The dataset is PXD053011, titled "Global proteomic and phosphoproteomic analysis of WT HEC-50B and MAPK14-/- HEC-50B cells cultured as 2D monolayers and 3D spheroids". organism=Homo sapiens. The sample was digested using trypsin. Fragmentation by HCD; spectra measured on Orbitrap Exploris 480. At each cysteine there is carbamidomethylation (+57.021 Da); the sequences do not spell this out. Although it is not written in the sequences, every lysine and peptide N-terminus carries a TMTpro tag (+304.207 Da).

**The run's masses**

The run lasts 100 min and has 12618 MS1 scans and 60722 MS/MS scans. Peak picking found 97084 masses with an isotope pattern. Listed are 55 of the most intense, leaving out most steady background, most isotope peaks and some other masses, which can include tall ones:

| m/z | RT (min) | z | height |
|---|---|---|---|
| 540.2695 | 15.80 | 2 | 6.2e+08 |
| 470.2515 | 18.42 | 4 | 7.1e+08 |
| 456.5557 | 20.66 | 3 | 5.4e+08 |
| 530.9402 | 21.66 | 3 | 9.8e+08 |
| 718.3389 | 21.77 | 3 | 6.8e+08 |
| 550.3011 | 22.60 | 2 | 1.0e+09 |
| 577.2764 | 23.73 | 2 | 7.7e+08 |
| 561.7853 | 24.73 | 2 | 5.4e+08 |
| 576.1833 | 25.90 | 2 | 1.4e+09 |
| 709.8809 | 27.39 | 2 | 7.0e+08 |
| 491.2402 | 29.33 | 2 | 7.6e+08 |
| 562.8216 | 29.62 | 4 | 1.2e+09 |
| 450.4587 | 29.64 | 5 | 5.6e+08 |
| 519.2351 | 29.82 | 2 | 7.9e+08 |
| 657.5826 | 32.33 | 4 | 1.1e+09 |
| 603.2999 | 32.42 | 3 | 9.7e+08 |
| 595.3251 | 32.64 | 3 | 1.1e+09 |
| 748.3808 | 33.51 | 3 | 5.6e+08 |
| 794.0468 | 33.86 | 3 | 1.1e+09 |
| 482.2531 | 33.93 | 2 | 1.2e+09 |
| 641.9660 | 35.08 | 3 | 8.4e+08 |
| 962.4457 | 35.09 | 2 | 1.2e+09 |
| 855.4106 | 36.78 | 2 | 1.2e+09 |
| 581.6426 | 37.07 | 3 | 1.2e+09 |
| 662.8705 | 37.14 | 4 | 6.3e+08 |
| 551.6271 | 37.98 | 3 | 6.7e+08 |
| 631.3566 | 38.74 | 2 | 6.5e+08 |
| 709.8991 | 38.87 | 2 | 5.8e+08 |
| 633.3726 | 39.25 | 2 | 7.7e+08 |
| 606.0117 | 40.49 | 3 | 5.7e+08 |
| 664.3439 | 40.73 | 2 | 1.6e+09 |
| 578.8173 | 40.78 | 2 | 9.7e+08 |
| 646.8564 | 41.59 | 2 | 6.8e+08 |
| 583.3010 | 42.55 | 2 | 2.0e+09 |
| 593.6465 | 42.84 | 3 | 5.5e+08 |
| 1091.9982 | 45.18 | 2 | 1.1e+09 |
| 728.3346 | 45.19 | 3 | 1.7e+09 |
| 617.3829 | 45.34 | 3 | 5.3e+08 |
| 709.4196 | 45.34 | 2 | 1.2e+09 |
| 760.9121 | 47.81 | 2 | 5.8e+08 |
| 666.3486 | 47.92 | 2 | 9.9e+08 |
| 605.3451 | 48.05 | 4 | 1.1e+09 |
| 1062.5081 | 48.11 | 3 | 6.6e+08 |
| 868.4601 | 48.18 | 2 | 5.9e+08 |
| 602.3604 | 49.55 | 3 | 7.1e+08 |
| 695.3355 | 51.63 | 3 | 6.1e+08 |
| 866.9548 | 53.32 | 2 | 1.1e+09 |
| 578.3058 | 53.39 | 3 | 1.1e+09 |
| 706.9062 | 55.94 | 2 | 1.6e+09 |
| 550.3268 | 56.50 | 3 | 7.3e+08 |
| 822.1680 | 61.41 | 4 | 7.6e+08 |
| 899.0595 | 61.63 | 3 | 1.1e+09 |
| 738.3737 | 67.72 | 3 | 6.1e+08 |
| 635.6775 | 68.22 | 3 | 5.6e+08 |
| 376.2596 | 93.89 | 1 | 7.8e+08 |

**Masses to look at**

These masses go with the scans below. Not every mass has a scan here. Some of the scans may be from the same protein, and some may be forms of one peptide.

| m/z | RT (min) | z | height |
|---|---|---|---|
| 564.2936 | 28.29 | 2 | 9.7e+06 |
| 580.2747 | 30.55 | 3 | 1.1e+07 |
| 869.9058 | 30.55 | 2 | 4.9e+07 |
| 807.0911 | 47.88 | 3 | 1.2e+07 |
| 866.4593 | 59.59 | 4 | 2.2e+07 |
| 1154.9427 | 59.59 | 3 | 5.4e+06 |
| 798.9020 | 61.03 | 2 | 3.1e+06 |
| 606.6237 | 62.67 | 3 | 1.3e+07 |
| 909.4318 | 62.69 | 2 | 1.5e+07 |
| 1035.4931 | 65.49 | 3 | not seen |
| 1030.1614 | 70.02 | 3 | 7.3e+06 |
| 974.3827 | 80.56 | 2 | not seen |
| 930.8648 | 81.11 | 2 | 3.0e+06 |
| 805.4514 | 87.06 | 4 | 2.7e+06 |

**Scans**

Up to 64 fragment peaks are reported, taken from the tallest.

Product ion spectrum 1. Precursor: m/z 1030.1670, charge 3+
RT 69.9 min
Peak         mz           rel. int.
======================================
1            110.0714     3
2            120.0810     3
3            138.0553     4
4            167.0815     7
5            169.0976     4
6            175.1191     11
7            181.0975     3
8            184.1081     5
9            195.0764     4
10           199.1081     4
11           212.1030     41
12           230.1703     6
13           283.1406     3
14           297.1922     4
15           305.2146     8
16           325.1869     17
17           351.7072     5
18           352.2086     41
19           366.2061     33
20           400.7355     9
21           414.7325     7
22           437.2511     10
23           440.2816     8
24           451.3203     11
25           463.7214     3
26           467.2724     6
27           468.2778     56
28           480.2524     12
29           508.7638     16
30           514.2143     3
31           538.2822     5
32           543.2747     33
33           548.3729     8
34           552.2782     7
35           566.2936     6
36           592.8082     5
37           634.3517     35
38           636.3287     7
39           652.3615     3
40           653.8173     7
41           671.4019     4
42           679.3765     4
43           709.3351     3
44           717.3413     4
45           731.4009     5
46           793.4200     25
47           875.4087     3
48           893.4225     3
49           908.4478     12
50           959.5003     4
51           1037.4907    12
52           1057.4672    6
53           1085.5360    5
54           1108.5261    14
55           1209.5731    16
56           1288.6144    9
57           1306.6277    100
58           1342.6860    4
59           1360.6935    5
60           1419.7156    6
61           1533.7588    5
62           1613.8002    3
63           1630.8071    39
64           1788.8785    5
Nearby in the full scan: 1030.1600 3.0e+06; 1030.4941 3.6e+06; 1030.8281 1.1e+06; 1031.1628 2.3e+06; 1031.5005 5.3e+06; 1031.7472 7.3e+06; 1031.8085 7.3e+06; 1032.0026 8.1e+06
Assignments: 175.1191 is y1 +R, 437.2511 is y3 +YV, 566.2936 is y4 +E, 679.3765 is y5 +L, 793.4200 is y6 +N, 908.4478 is y7 +D, 1037.4907 is y8 +E, 1108.5261 is y9 +A, 1209.5731 is y10 +T, 1306.6277 is y11 +P, 653.8173 is y11^2, 1419.7156 is y12 +L, 1533.7588 is y13 +N, 1630.8071 is y14 +P, 1788.8785 is y16 +SA, 468.2778 is b1 +Y, 1057.4672 is b6, 1288.6144 is y11-H2O, 634.3517 is b3-H3PO4, 731.4009 is b4-H3PO4, 959.5003 is b6-H3PO4, 1360.6935 is b11-H3PO4, 440.2816 is a1, 169.0976 is int AP, 181.0975 is int PT-H2O, 184.1081 is int PN-CO, 199.1081 is int PT, 212.1030 is int PN, 283.1406 is int APN, 325.1869 is int PNL, 514.2143 is int PTAED, 305.2146 is cleaved tag
Sequence: YPS(+79.97)PPMGSVSAPNLPTAEDNLEYVR
How sure: strong
Close rivals: none
From: Crk-like protein (CRKL, P46109)

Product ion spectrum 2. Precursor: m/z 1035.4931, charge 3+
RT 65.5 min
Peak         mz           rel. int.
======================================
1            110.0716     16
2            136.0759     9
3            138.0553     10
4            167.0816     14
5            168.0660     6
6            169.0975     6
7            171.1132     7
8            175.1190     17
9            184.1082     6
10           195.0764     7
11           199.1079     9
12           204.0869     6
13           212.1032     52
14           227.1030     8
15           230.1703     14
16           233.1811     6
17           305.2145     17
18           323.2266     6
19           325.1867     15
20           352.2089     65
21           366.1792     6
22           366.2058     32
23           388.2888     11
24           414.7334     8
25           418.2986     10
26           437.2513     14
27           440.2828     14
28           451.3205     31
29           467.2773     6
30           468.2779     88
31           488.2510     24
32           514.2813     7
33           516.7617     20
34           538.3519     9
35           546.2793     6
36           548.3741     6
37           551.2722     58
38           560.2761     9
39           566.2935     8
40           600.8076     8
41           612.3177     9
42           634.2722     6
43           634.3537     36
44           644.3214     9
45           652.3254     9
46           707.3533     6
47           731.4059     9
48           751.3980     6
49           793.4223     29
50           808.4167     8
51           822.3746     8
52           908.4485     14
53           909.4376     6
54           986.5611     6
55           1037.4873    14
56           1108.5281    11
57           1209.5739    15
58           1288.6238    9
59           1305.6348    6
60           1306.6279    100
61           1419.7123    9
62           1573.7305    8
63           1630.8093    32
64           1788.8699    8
Against scan 1, the neutral mass is about 15.98 Da heavier. Recurring here: scan 1's y7, y8, y9, y10, y11, y12, y14 and y16.
Assignments: 175.1190 is y1 +R, 437.2513 is y3 +YV, 566.2935 is y4 +E, 793.4223 is y6 +NL, 908.4485 is y7 +D, 1037.4873 is y8 +E, 1108.5281 is y9 +A, 1209.5739 is y10 +T, 1306.6279 is y11 +P, 1419.7123 is y12 +L, 1630.8093 is y14 +PN, 1788.8699 is y16 +SA, 468.2779 is b1 +Y, 1288.6238 is y11-H2O, 634.3537 is b3-H3PO4, 731.4059 is b4-H3PO4, 440.2828 is a1, 169.0975 is int AP, 171.1132 is int PT-CO, 184.1082 is int PN-CO, 199.1079 is int PT, 212.1032 is int PN, 325.1867 is int PNL, 136.0759 is Y immonium, 305.2145 is cleaved tag
Sequence: YPS(+79.97)PPM(+15.99)GSVSAPNLPTAEDNLEYVR
How sure: very strong
Close rivals: none
From: Crk-like protein (CRKL, P46109)

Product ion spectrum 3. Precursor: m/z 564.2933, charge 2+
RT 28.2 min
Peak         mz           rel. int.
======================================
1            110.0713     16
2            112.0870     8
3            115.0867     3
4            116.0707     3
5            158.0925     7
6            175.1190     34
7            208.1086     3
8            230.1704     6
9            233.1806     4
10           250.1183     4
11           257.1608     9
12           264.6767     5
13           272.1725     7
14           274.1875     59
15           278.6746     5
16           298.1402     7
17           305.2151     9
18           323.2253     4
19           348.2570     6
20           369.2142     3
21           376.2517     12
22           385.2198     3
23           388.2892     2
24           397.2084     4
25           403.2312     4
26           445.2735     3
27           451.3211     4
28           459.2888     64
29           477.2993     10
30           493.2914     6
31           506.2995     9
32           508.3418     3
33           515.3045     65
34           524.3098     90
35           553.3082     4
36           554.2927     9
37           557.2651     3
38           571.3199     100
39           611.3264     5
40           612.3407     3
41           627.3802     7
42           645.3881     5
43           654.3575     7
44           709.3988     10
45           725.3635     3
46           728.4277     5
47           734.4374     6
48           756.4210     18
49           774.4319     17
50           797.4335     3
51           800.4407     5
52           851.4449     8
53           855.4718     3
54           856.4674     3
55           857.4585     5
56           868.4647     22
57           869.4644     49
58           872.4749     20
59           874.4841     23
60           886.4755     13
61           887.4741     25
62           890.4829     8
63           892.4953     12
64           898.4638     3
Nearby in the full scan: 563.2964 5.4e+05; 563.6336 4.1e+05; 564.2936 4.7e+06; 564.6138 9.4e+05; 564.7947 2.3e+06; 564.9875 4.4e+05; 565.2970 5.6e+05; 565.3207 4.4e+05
Assignments: 175.1190 is y1 +R, 274.1875 is y2 +V, 403.2312 is y3 +E, 571.3199 is y5 +PA, 376.2517 is b1 +A, 557.2651 is b2 +T(+79.97), 158.0925 is y1-NH3, 257.1608 is y2-NH3, 385.2198 is y3-H2O, 553.3082 is y5-H2O, 554.2927 is y5-NH3, 654.3575 is y6-H3PO4, 459.2888 is b2-H3PO4, 627.3802 is b4-H3PO4, 756.4210 is b5-H3PO4, 348.2570 is a1, 515.3045 is precursor-H3PO4^2, 298.1402 is int PAE, 397.2084 is int PAEV, 112.0870 is R-NH3 immonium, 305.2151 is cleaved tag
Sequence: AT(+79.97)PAEVR
How sure: very strong
Close rivals: none
From: SH2 domain-containing adapter protein B (SHB, Q15464) (or a close relative)

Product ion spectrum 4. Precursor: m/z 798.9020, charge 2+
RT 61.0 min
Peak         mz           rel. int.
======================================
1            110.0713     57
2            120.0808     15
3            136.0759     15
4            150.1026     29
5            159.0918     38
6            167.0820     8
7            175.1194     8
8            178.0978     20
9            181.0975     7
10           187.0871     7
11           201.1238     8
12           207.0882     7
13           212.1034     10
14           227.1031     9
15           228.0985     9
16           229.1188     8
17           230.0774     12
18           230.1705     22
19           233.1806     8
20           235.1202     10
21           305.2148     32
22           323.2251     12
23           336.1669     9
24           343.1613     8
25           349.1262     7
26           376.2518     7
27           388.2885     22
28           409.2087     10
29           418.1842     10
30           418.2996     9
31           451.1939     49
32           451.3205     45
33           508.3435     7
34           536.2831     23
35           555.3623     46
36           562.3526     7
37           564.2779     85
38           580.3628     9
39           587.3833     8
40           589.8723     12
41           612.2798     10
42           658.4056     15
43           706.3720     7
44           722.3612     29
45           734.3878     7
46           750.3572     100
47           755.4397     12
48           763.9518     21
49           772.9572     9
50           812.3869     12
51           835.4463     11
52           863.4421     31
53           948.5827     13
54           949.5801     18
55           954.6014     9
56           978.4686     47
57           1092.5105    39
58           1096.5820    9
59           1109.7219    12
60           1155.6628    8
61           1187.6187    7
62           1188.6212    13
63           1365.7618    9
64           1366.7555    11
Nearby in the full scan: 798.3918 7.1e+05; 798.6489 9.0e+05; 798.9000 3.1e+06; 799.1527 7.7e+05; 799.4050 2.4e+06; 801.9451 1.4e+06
Assignments: none
Sequence: not identified

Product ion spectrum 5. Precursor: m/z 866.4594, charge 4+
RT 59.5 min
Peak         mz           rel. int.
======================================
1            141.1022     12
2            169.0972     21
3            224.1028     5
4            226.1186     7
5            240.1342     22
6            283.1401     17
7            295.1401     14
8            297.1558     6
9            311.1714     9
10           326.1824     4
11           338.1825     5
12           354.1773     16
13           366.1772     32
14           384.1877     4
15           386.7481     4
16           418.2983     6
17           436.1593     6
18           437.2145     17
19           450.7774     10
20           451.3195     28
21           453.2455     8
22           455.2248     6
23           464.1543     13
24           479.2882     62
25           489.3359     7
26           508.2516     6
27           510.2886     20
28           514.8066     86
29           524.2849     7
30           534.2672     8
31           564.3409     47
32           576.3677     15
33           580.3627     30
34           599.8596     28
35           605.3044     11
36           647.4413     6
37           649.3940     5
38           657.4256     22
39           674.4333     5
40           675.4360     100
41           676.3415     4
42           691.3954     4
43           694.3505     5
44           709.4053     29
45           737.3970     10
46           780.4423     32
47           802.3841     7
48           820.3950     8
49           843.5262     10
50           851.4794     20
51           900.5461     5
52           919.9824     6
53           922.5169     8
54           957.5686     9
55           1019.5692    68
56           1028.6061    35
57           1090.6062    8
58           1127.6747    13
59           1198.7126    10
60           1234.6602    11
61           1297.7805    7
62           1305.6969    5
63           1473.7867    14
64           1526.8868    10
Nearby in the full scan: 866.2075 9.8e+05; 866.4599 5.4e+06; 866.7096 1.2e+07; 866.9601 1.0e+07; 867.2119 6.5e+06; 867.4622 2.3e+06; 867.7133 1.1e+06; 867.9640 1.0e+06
Assignments: 451.3195 is y1 +K, 580.3627 is y2 +E, 709.4053 is y3 +E, 780.4423 is y4 +A, 851.4794 is y5 +A, 922.5169 is y6 +A, 1019.5692 is y7 +P, 510.2886 is y7^2, 1090.6062 is y8 +A, 1234.6602 is y10 +GS, 1305.6969 is y11 +A, 1473.7867 is y13 +PA, 737.3970 is y13^2, 418.2983 is b1 +L, 489.3359 is b2 +A, 576.3677 is b3 +S, 675.4360 is b4 +V, 843.5262 is b6 +PA, 900.5461 is b7 +G, 957.5686 is b8 +G, 1028.6061 is b9 +A, 1127.6747 is b10 +V, 1198.7126 is b11 +A, 1297.7805 is b12 +V, 1526.8868 is b15 +SAA, 691.3954 is y3-H2O, 453.2455 is y6-NH3^2, 919.9824 is y18-H3PO4^2, 657.4256 is b4-H2O, 647.4413 is a4, 141.1022 is int PA-CO, 169.0972 is int PA, 226.1186 is int PAG, 240.1342 is int AAP, 283.1401 is int PAGG, 297.1558 is int AAPG, 311.1714 is int AAPA, 354.1773 is int PAGGA, 384.1877 is int PAAGS, 455.2248 is int PAAGSA, 464.1543 is int PGS(+79.97)AA
Sequence: LASVPAGGAVAVSAAPGS(+79.97)AAPAAGSAPAAAEEK
How sure: strong
Close rivals: none
From: Large ribosomal subunit protein P2 (RPLP2, P05387)

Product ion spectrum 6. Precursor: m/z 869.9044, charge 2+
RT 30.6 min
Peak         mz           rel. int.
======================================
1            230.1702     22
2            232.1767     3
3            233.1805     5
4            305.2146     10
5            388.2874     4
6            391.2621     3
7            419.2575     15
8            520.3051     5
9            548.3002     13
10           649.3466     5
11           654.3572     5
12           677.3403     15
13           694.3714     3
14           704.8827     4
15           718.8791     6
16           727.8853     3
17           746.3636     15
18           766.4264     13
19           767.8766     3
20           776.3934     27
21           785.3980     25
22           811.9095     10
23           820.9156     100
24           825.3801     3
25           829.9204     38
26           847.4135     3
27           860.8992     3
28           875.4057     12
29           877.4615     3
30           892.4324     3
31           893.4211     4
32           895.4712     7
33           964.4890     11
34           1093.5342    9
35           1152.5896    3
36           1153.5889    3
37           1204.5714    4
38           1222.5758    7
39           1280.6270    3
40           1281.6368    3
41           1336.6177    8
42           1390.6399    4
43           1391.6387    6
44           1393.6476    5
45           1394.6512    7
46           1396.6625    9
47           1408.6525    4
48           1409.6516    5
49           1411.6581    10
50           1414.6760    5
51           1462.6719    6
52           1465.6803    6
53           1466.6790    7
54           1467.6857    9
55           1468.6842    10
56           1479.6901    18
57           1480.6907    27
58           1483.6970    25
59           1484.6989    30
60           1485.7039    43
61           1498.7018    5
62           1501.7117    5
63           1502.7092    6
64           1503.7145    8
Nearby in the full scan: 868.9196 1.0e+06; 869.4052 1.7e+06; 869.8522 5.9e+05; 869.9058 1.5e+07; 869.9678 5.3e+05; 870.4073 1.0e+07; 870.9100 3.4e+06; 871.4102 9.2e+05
Assignments: 766.4264 is y4, 895.4712 is y5 +E, 419.2575 is b1 +N, 548.3002 is b2 +E, 677.3403 is b3 +E, 767.8766 is b7^2, 825.3801 is b8^2 +D, 877.4615 is y5-H2O, 964.4890 is y6-H3PO4, 1093.5342 is y7-H3PO4, 1222.5758 is y8-H3PO4, 746.3636 is b4-H3PO4, 875.4057 is b5-H3PO4, 654.3572 is b6-H3PO4^2, 718.8791 is b7-H3PO4^2, 776.3934 is b8-H3PO4^2, 391.2621 is a1, 520.3051 is a2, 649.3466 is a3, 820.9156 is precursor-H3PO4^2, 860.8992 is precursor-H2O^2, 305.2146 is cleaved tag
Sequence: NEES(+79.97)EKEDA
How sure: very strong
Close rivals: none
From: Large ribosomal subunit protein uL1m (MRPL1, Q9BYD6)

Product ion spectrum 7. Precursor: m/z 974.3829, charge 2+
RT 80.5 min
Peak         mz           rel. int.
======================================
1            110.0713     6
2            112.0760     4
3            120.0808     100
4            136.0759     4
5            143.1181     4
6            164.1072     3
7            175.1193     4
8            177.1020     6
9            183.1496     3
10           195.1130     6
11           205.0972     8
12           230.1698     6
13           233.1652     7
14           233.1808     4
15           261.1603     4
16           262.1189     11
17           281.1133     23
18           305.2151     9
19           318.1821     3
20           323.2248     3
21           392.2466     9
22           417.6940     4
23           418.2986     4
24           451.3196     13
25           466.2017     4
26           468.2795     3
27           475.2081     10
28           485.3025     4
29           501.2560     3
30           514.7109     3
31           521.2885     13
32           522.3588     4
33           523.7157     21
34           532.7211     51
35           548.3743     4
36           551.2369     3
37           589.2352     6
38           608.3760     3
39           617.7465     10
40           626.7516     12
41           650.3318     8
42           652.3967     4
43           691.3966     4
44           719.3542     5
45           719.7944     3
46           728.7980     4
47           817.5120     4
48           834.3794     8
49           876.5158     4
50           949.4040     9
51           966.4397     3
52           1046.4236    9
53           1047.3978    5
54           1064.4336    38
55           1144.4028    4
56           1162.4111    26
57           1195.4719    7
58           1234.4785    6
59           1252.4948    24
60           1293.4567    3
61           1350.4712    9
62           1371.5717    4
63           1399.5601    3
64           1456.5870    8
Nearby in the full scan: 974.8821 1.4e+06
Assignments: 281.1133 is y2 +FD, 392.2466 is b1 +S, 521.2885 is b2 +E, 650.3318 is b3 +E, 1162.4111 is b7, 1293.4567 is b8 +M, 1350.4712 is b9 +G, 719.3542 is b4-H3PO4, 834.3794 is b5-H3PO4, 949.4040 is b6-H3PO4, 1064.4336 is b7-H3PO4, 1144.4028 is b7-H2O, 1195.4719 is b8-H3PO4, 1252.4948 is b9-H3PO4, 1399.5601 is b10-H3PO4, 1456.5870 is b11-H3PO4, 177.1020 is int GF-CO, 205.0972 is int GF, 233.1652 is int LF-CO, 261.1603 is int LF, 262.1189 is int GFG, 318.1821 is int FGL, 120.0808 is F immonium, 305.2151 is cleaved tag
Sequence: SEES(+79.97)DDDMGFGLFD
How sure: very strong
Close rivals: none
From: Large ribosomal subunit protein P2 (RPLP2, P05387) (or a close relative)

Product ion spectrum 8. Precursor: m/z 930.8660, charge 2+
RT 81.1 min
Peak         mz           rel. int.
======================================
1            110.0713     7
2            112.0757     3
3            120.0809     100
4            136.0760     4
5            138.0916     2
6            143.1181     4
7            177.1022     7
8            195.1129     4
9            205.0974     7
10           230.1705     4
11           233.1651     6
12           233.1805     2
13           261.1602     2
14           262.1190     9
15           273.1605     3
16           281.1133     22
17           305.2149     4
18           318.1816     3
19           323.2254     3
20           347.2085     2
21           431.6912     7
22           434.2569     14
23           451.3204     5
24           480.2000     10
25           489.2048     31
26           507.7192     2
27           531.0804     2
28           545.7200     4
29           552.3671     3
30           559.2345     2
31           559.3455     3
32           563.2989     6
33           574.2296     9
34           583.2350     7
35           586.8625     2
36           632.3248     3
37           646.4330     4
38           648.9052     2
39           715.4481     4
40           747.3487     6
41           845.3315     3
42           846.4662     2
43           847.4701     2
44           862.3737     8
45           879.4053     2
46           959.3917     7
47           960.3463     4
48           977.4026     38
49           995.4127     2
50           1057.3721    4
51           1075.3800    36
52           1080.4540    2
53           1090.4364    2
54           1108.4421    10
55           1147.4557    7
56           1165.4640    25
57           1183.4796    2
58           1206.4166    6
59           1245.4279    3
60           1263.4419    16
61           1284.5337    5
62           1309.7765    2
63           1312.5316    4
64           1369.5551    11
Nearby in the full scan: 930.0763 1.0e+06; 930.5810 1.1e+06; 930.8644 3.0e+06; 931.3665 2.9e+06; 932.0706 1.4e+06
Against scan 7, the neutral mass is about 87.03 Da lighter. Shared peaks include scan 7's y2. Moved by the same mass: that scan's b2 to 434.2569 (b1 here), b3 to 563.2989 (b2 here), b7 to 1075.3800 (b6 here), b8 to 1206.4166 (b7 here), b9 to 1263.4419 (b8 here).
Assignments: 281.1133 is y2 +FD, 434.2569 is b1 +E, 563.2989 is b2 +E, 845.3315 is b4 +S(+79.97)D, 960.3463 is b5 +D, 1075.3800 is b6 +D, 1206.4166 is b7 +M, 1263.4419 is b8 +G, 632.3248 is b3-H3PO4, 747.3487 is b4-H3PO4, 862.3737 is b5-H3PO4, 977.4026 is b6-H3PO4, 1057.3721 is b6-H2O, 1108.4421 is b7-H3PO4, 1165.4640 is b8-H3PO4, 1245.4279 is b8-H2O, 1312.5316 is b9-H3PO4, 1369.5551 is b10-H3PO4, 177.1022 is int GF-CO, 205.0974 is int GF, 233.1651 is int LF-CO, 261.1602 is int LF, 262.1190 is int GFG, 318.1816 is int FGL, 120.0809 is F immonium, 305.2149 is cleaved tag
Sequence: EES(+79.97)DDDMGFGLFD
How sure: very strong
Close rivals: none
From: Large ribosomal subunit protein P2 (RPLP2, P05387) (or a close relative)

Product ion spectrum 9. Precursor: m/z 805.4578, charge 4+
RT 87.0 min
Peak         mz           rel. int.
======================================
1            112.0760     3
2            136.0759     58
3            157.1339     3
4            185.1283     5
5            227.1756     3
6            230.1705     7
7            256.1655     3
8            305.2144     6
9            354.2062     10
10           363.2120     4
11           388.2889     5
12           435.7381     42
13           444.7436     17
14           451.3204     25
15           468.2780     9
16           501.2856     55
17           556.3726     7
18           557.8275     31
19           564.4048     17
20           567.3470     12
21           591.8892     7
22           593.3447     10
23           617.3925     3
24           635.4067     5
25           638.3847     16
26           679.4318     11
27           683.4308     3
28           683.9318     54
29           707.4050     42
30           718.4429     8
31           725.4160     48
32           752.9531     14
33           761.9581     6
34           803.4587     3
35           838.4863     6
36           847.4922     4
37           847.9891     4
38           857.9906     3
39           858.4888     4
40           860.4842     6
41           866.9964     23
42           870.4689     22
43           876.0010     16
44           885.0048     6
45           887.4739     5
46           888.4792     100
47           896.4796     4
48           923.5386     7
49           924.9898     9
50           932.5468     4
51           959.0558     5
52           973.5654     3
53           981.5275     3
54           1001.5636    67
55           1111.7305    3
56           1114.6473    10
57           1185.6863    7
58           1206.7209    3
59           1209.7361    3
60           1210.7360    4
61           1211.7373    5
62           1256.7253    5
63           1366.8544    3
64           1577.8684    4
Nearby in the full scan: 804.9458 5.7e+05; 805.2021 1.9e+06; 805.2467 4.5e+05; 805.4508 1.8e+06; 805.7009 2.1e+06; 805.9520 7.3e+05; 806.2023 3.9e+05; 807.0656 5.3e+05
Assignments: 451.3204 is y1 +K, 564.4048 is y2 +I, 679.4318 is y3 +D, 1111.7305 is y4 +K, 556.3726 is y4^2, 591.8892 is y5^2 +A, 635.4067 is y6^2 +S, 1366.8544 is y7 +P, 683.9318 is y7^2, 896.4796 is y11^2, 924.9898 is y12^2 +G, 981.5275 is y13^2 +L, 468.2780 is b1 +Y, 567.3470 is b2 +V, 638.3847 is b3 +A, 725.4160 is b4 +S, 888.4792 is b5 +Y, 1001.5636 is b6 +L, 1114.6473 is b7 +L, 1185.6863 is b8 +A, 1256.7253 is b9 +A, 718.4429 is y8-H3PO4^2, 761.9581 is y9-H3PO4^2, 847.4922 is y11-H3PO4^2, 887.4739 is y11-H2O^2, 876.0010 is y12-H3PO4^2, 932.5468 is y13-H3PO4^2, 707.4050 is b4-H2O, 870.4689 is b5-H2O, 860.4842 is a5, 973.5654 is a6, 157.1339 is int LA-CO, 185.1283 is int LA, 227.1756 is int LL, 256.1655 is int LAA, 803.4587 is int PSAKD, 136.0759 is Y immonium, 305.2144 is cleaved tag, 847.9891 is y11-H3PO4^2 isotope
Sequence: YVASYLLAALGGNSS(+79.97)PSAKDIK as its M+1 isotope
How sure: strong
Close rivals: none
From: Large ribosomal subunit protein P2 (RPLP2, P05387)

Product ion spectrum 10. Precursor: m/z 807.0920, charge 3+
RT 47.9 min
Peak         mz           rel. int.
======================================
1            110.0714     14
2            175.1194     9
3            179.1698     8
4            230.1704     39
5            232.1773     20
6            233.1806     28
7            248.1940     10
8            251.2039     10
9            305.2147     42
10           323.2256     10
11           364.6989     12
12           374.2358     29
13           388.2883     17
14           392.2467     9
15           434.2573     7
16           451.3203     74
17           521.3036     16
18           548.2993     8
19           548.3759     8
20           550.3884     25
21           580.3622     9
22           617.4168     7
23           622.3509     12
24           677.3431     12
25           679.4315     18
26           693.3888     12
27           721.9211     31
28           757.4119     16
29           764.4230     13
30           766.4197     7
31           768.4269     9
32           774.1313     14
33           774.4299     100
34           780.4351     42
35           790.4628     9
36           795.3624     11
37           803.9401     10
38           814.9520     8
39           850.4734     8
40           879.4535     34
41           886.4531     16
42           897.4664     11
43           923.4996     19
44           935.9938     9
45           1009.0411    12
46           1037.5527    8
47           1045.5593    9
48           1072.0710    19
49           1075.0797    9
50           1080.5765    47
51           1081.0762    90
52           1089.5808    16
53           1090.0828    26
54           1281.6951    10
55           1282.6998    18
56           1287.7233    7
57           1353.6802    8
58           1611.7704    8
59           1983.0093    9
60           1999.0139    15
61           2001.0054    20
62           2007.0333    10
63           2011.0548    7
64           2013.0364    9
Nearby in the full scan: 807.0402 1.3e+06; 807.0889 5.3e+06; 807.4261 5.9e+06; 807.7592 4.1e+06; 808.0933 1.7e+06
Assignments: 451.3203 is y1 +K, 550.3884 is y2 +V, 679.4315 is y3 +E, 923.4996 is y5 +DE, 721.9211 is y7^2 +SK, 814.9520 is y9^2 +AD, 850.4734 is y10^2 +A, 392.2467 is b1 +S, 790.4628 is y4-H2O, 521.3036 is b2-H2O, 622.3509 is b3-H3PO4, 693.3888 is b4-H3PO4, 764.4230 is b5-H3PO4, 879.4535 is b6-H3PO4, 757.4119 is b9-H3PO4^2, 886.4531 is b11-H3PO4^2, 935.9938 is b12-H3PO4^2, 774.4299 is precursor-H3PO4^3, 305.2147 is cleaved tag
Sequence: SFT(+79.97)AADSKDEEVK
How sure: weak
Close rivals: S(+79.97)FTAADSKDEEVK (very weak)
From: Solute carrier family 66 member 2 (SLC66A2, Q8N2U9)

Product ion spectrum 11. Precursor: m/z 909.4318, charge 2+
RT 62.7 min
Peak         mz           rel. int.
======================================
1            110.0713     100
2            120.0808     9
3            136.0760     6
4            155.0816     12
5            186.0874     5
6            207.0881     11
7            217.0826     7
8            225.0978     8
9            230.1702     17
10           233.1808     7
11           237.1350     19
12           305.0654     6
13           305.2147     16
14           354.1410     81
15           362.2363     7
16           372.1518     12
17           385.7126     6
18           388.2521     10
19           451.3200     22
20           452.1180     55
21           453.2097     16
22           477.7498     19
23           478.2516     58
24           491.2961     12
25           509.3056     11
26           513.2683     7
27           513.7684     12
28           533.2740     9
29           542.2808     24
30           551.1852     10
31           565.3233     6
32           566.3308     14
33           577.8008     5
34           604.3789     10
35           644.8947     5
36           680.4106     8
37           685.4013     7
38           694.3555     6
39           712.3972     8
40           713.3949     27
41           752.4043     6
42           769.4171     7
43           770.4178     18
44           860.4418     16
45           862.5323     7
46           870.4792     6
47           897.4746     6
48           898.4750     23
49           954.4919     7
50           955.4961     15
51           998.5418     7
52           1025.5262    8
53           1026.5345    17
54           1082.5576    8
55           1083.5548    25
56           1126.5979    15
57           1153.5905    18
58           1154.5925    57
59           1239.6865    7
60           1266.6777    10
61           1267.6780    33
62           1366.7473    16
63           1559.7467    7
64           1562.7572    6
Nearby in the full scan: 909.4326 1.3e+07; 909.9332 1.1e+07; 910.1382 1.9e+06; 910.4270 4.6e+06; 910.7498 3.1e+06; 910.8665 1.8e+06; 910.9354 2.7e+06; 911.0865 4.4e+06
Assignments: 452.1180 is y3 +HS(+79.97)E, 551.1852 is y4 +V, 362.2363 is b1 +G, 509.3056 is b2 +F, 566.3308 is b3 +G, 713.3949 is b4 +F, 770.4178 is b5 +G, 898.4750 is b6 +Q, 955.4961 is b7 +G, 1026.5345 is b8 +A, 1083.5548 is b9 +G, 1154.5925 is b10 +A, 1267.6780 is b11 +L, 1366.7473 is b12 +V, 752.4043 is b13^2 +H, 217.0826 is y2-H3PO4, 354.1410 is y3-H3PO4, 453.2097 is y4-H3PO4, 694.3555 is y7-H3PO4, 491.2961 is b2-H2O, 685.4013 is a4, 870.4792 is a6, 998.5418 is a8, 1126.5979 is a10, 1239.6865 is a11, 860.4418 is precursor-H3PO4^2, 186.0874 is int GQ, 237.1350 is int VH, 305.0654 is int HS(+79.97), 110.0713 is H immonium, 120.0808 is F immonium, 305.2147 is cleaved tag
Sequence: GFGFGQGAGALVHS(+79.97)E
How sure: very strong
Close rivals: none
From: Cysteine and glycine-rich protein 1 (CSRP1, P21291)

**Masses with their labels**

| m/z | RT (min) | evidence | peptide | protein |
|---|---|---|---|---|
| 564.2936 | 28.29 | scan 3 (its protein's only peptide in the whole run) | AT(+79.97)PAEVR | SHB (or a close relative) (rests on one peptide) |
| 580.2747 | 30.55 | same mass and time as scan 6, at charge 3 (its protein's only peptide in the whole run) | NEES(+79.97)EKEDA | MRPL1 (rests on one peptide) |
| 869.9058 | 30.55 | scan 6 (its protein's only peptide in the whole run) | NEES(+79.97)EKEDA | MRPL1 (rests on one peptide) |
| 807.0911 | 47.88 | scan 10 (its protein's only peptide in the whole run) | SFT(+79.97)AADSKDEEVK (site uncertain) | SLC66A2 (rests on one peptide) |
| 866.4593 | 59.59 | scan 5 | LASVPAGGAVAVSAAPGS(+79.97)AAPAAGSAPAAAEEK | RPLP2 |
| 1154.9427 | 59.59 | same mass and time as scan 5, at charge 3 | LASVPAGGAVAVSAAPGS(+79.97)AAPAAGSAPAAAEEK | RPLP2 |
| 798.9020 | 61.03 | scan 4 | not assigned | - |
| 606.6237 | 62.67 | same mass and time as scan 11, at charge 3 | GFGFGQGAGALVHS(+79.97)E | CSRP1 |
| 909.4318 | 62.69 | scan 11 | GFGFGQGAGALVHS(+79.97)E | CSRP1 |
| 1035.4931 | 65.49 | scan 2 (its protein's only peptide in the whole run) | YPS(+79.97)PPM(+15.99)GSVSAPNLPTAEDNLEYVR | CRKL (rests on one peptide) |
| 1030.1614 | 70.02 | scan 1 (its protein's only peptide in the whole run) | YPS(+79.97)PPMGSVSAPNLPTAEDNLEYVR | CRKL (rests on one peptide) |
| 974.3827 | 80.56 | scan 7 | SEES(+79.97)DDDMGFGLFD | RPLP2 (or a close relative) |
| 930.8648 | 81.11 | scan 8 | EES(+79.97)DDDMGFGLFD | RPLP2 (or a close relative) |
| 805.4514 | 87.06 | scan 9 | YVASYLLAALGGNSS(+79.97)PSAKDIK as its M+1 isotope | RPLP2 |

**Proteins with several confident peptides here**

- Scans 5, 7, 8 and 9: 4 peptides of Large ribosomal subunit protein P2 (RPLP2, P05387). These scans cover residues 3-24, 62-94 and 102-115 of its 115 residues. 2 of the peptides could also come from a close relative.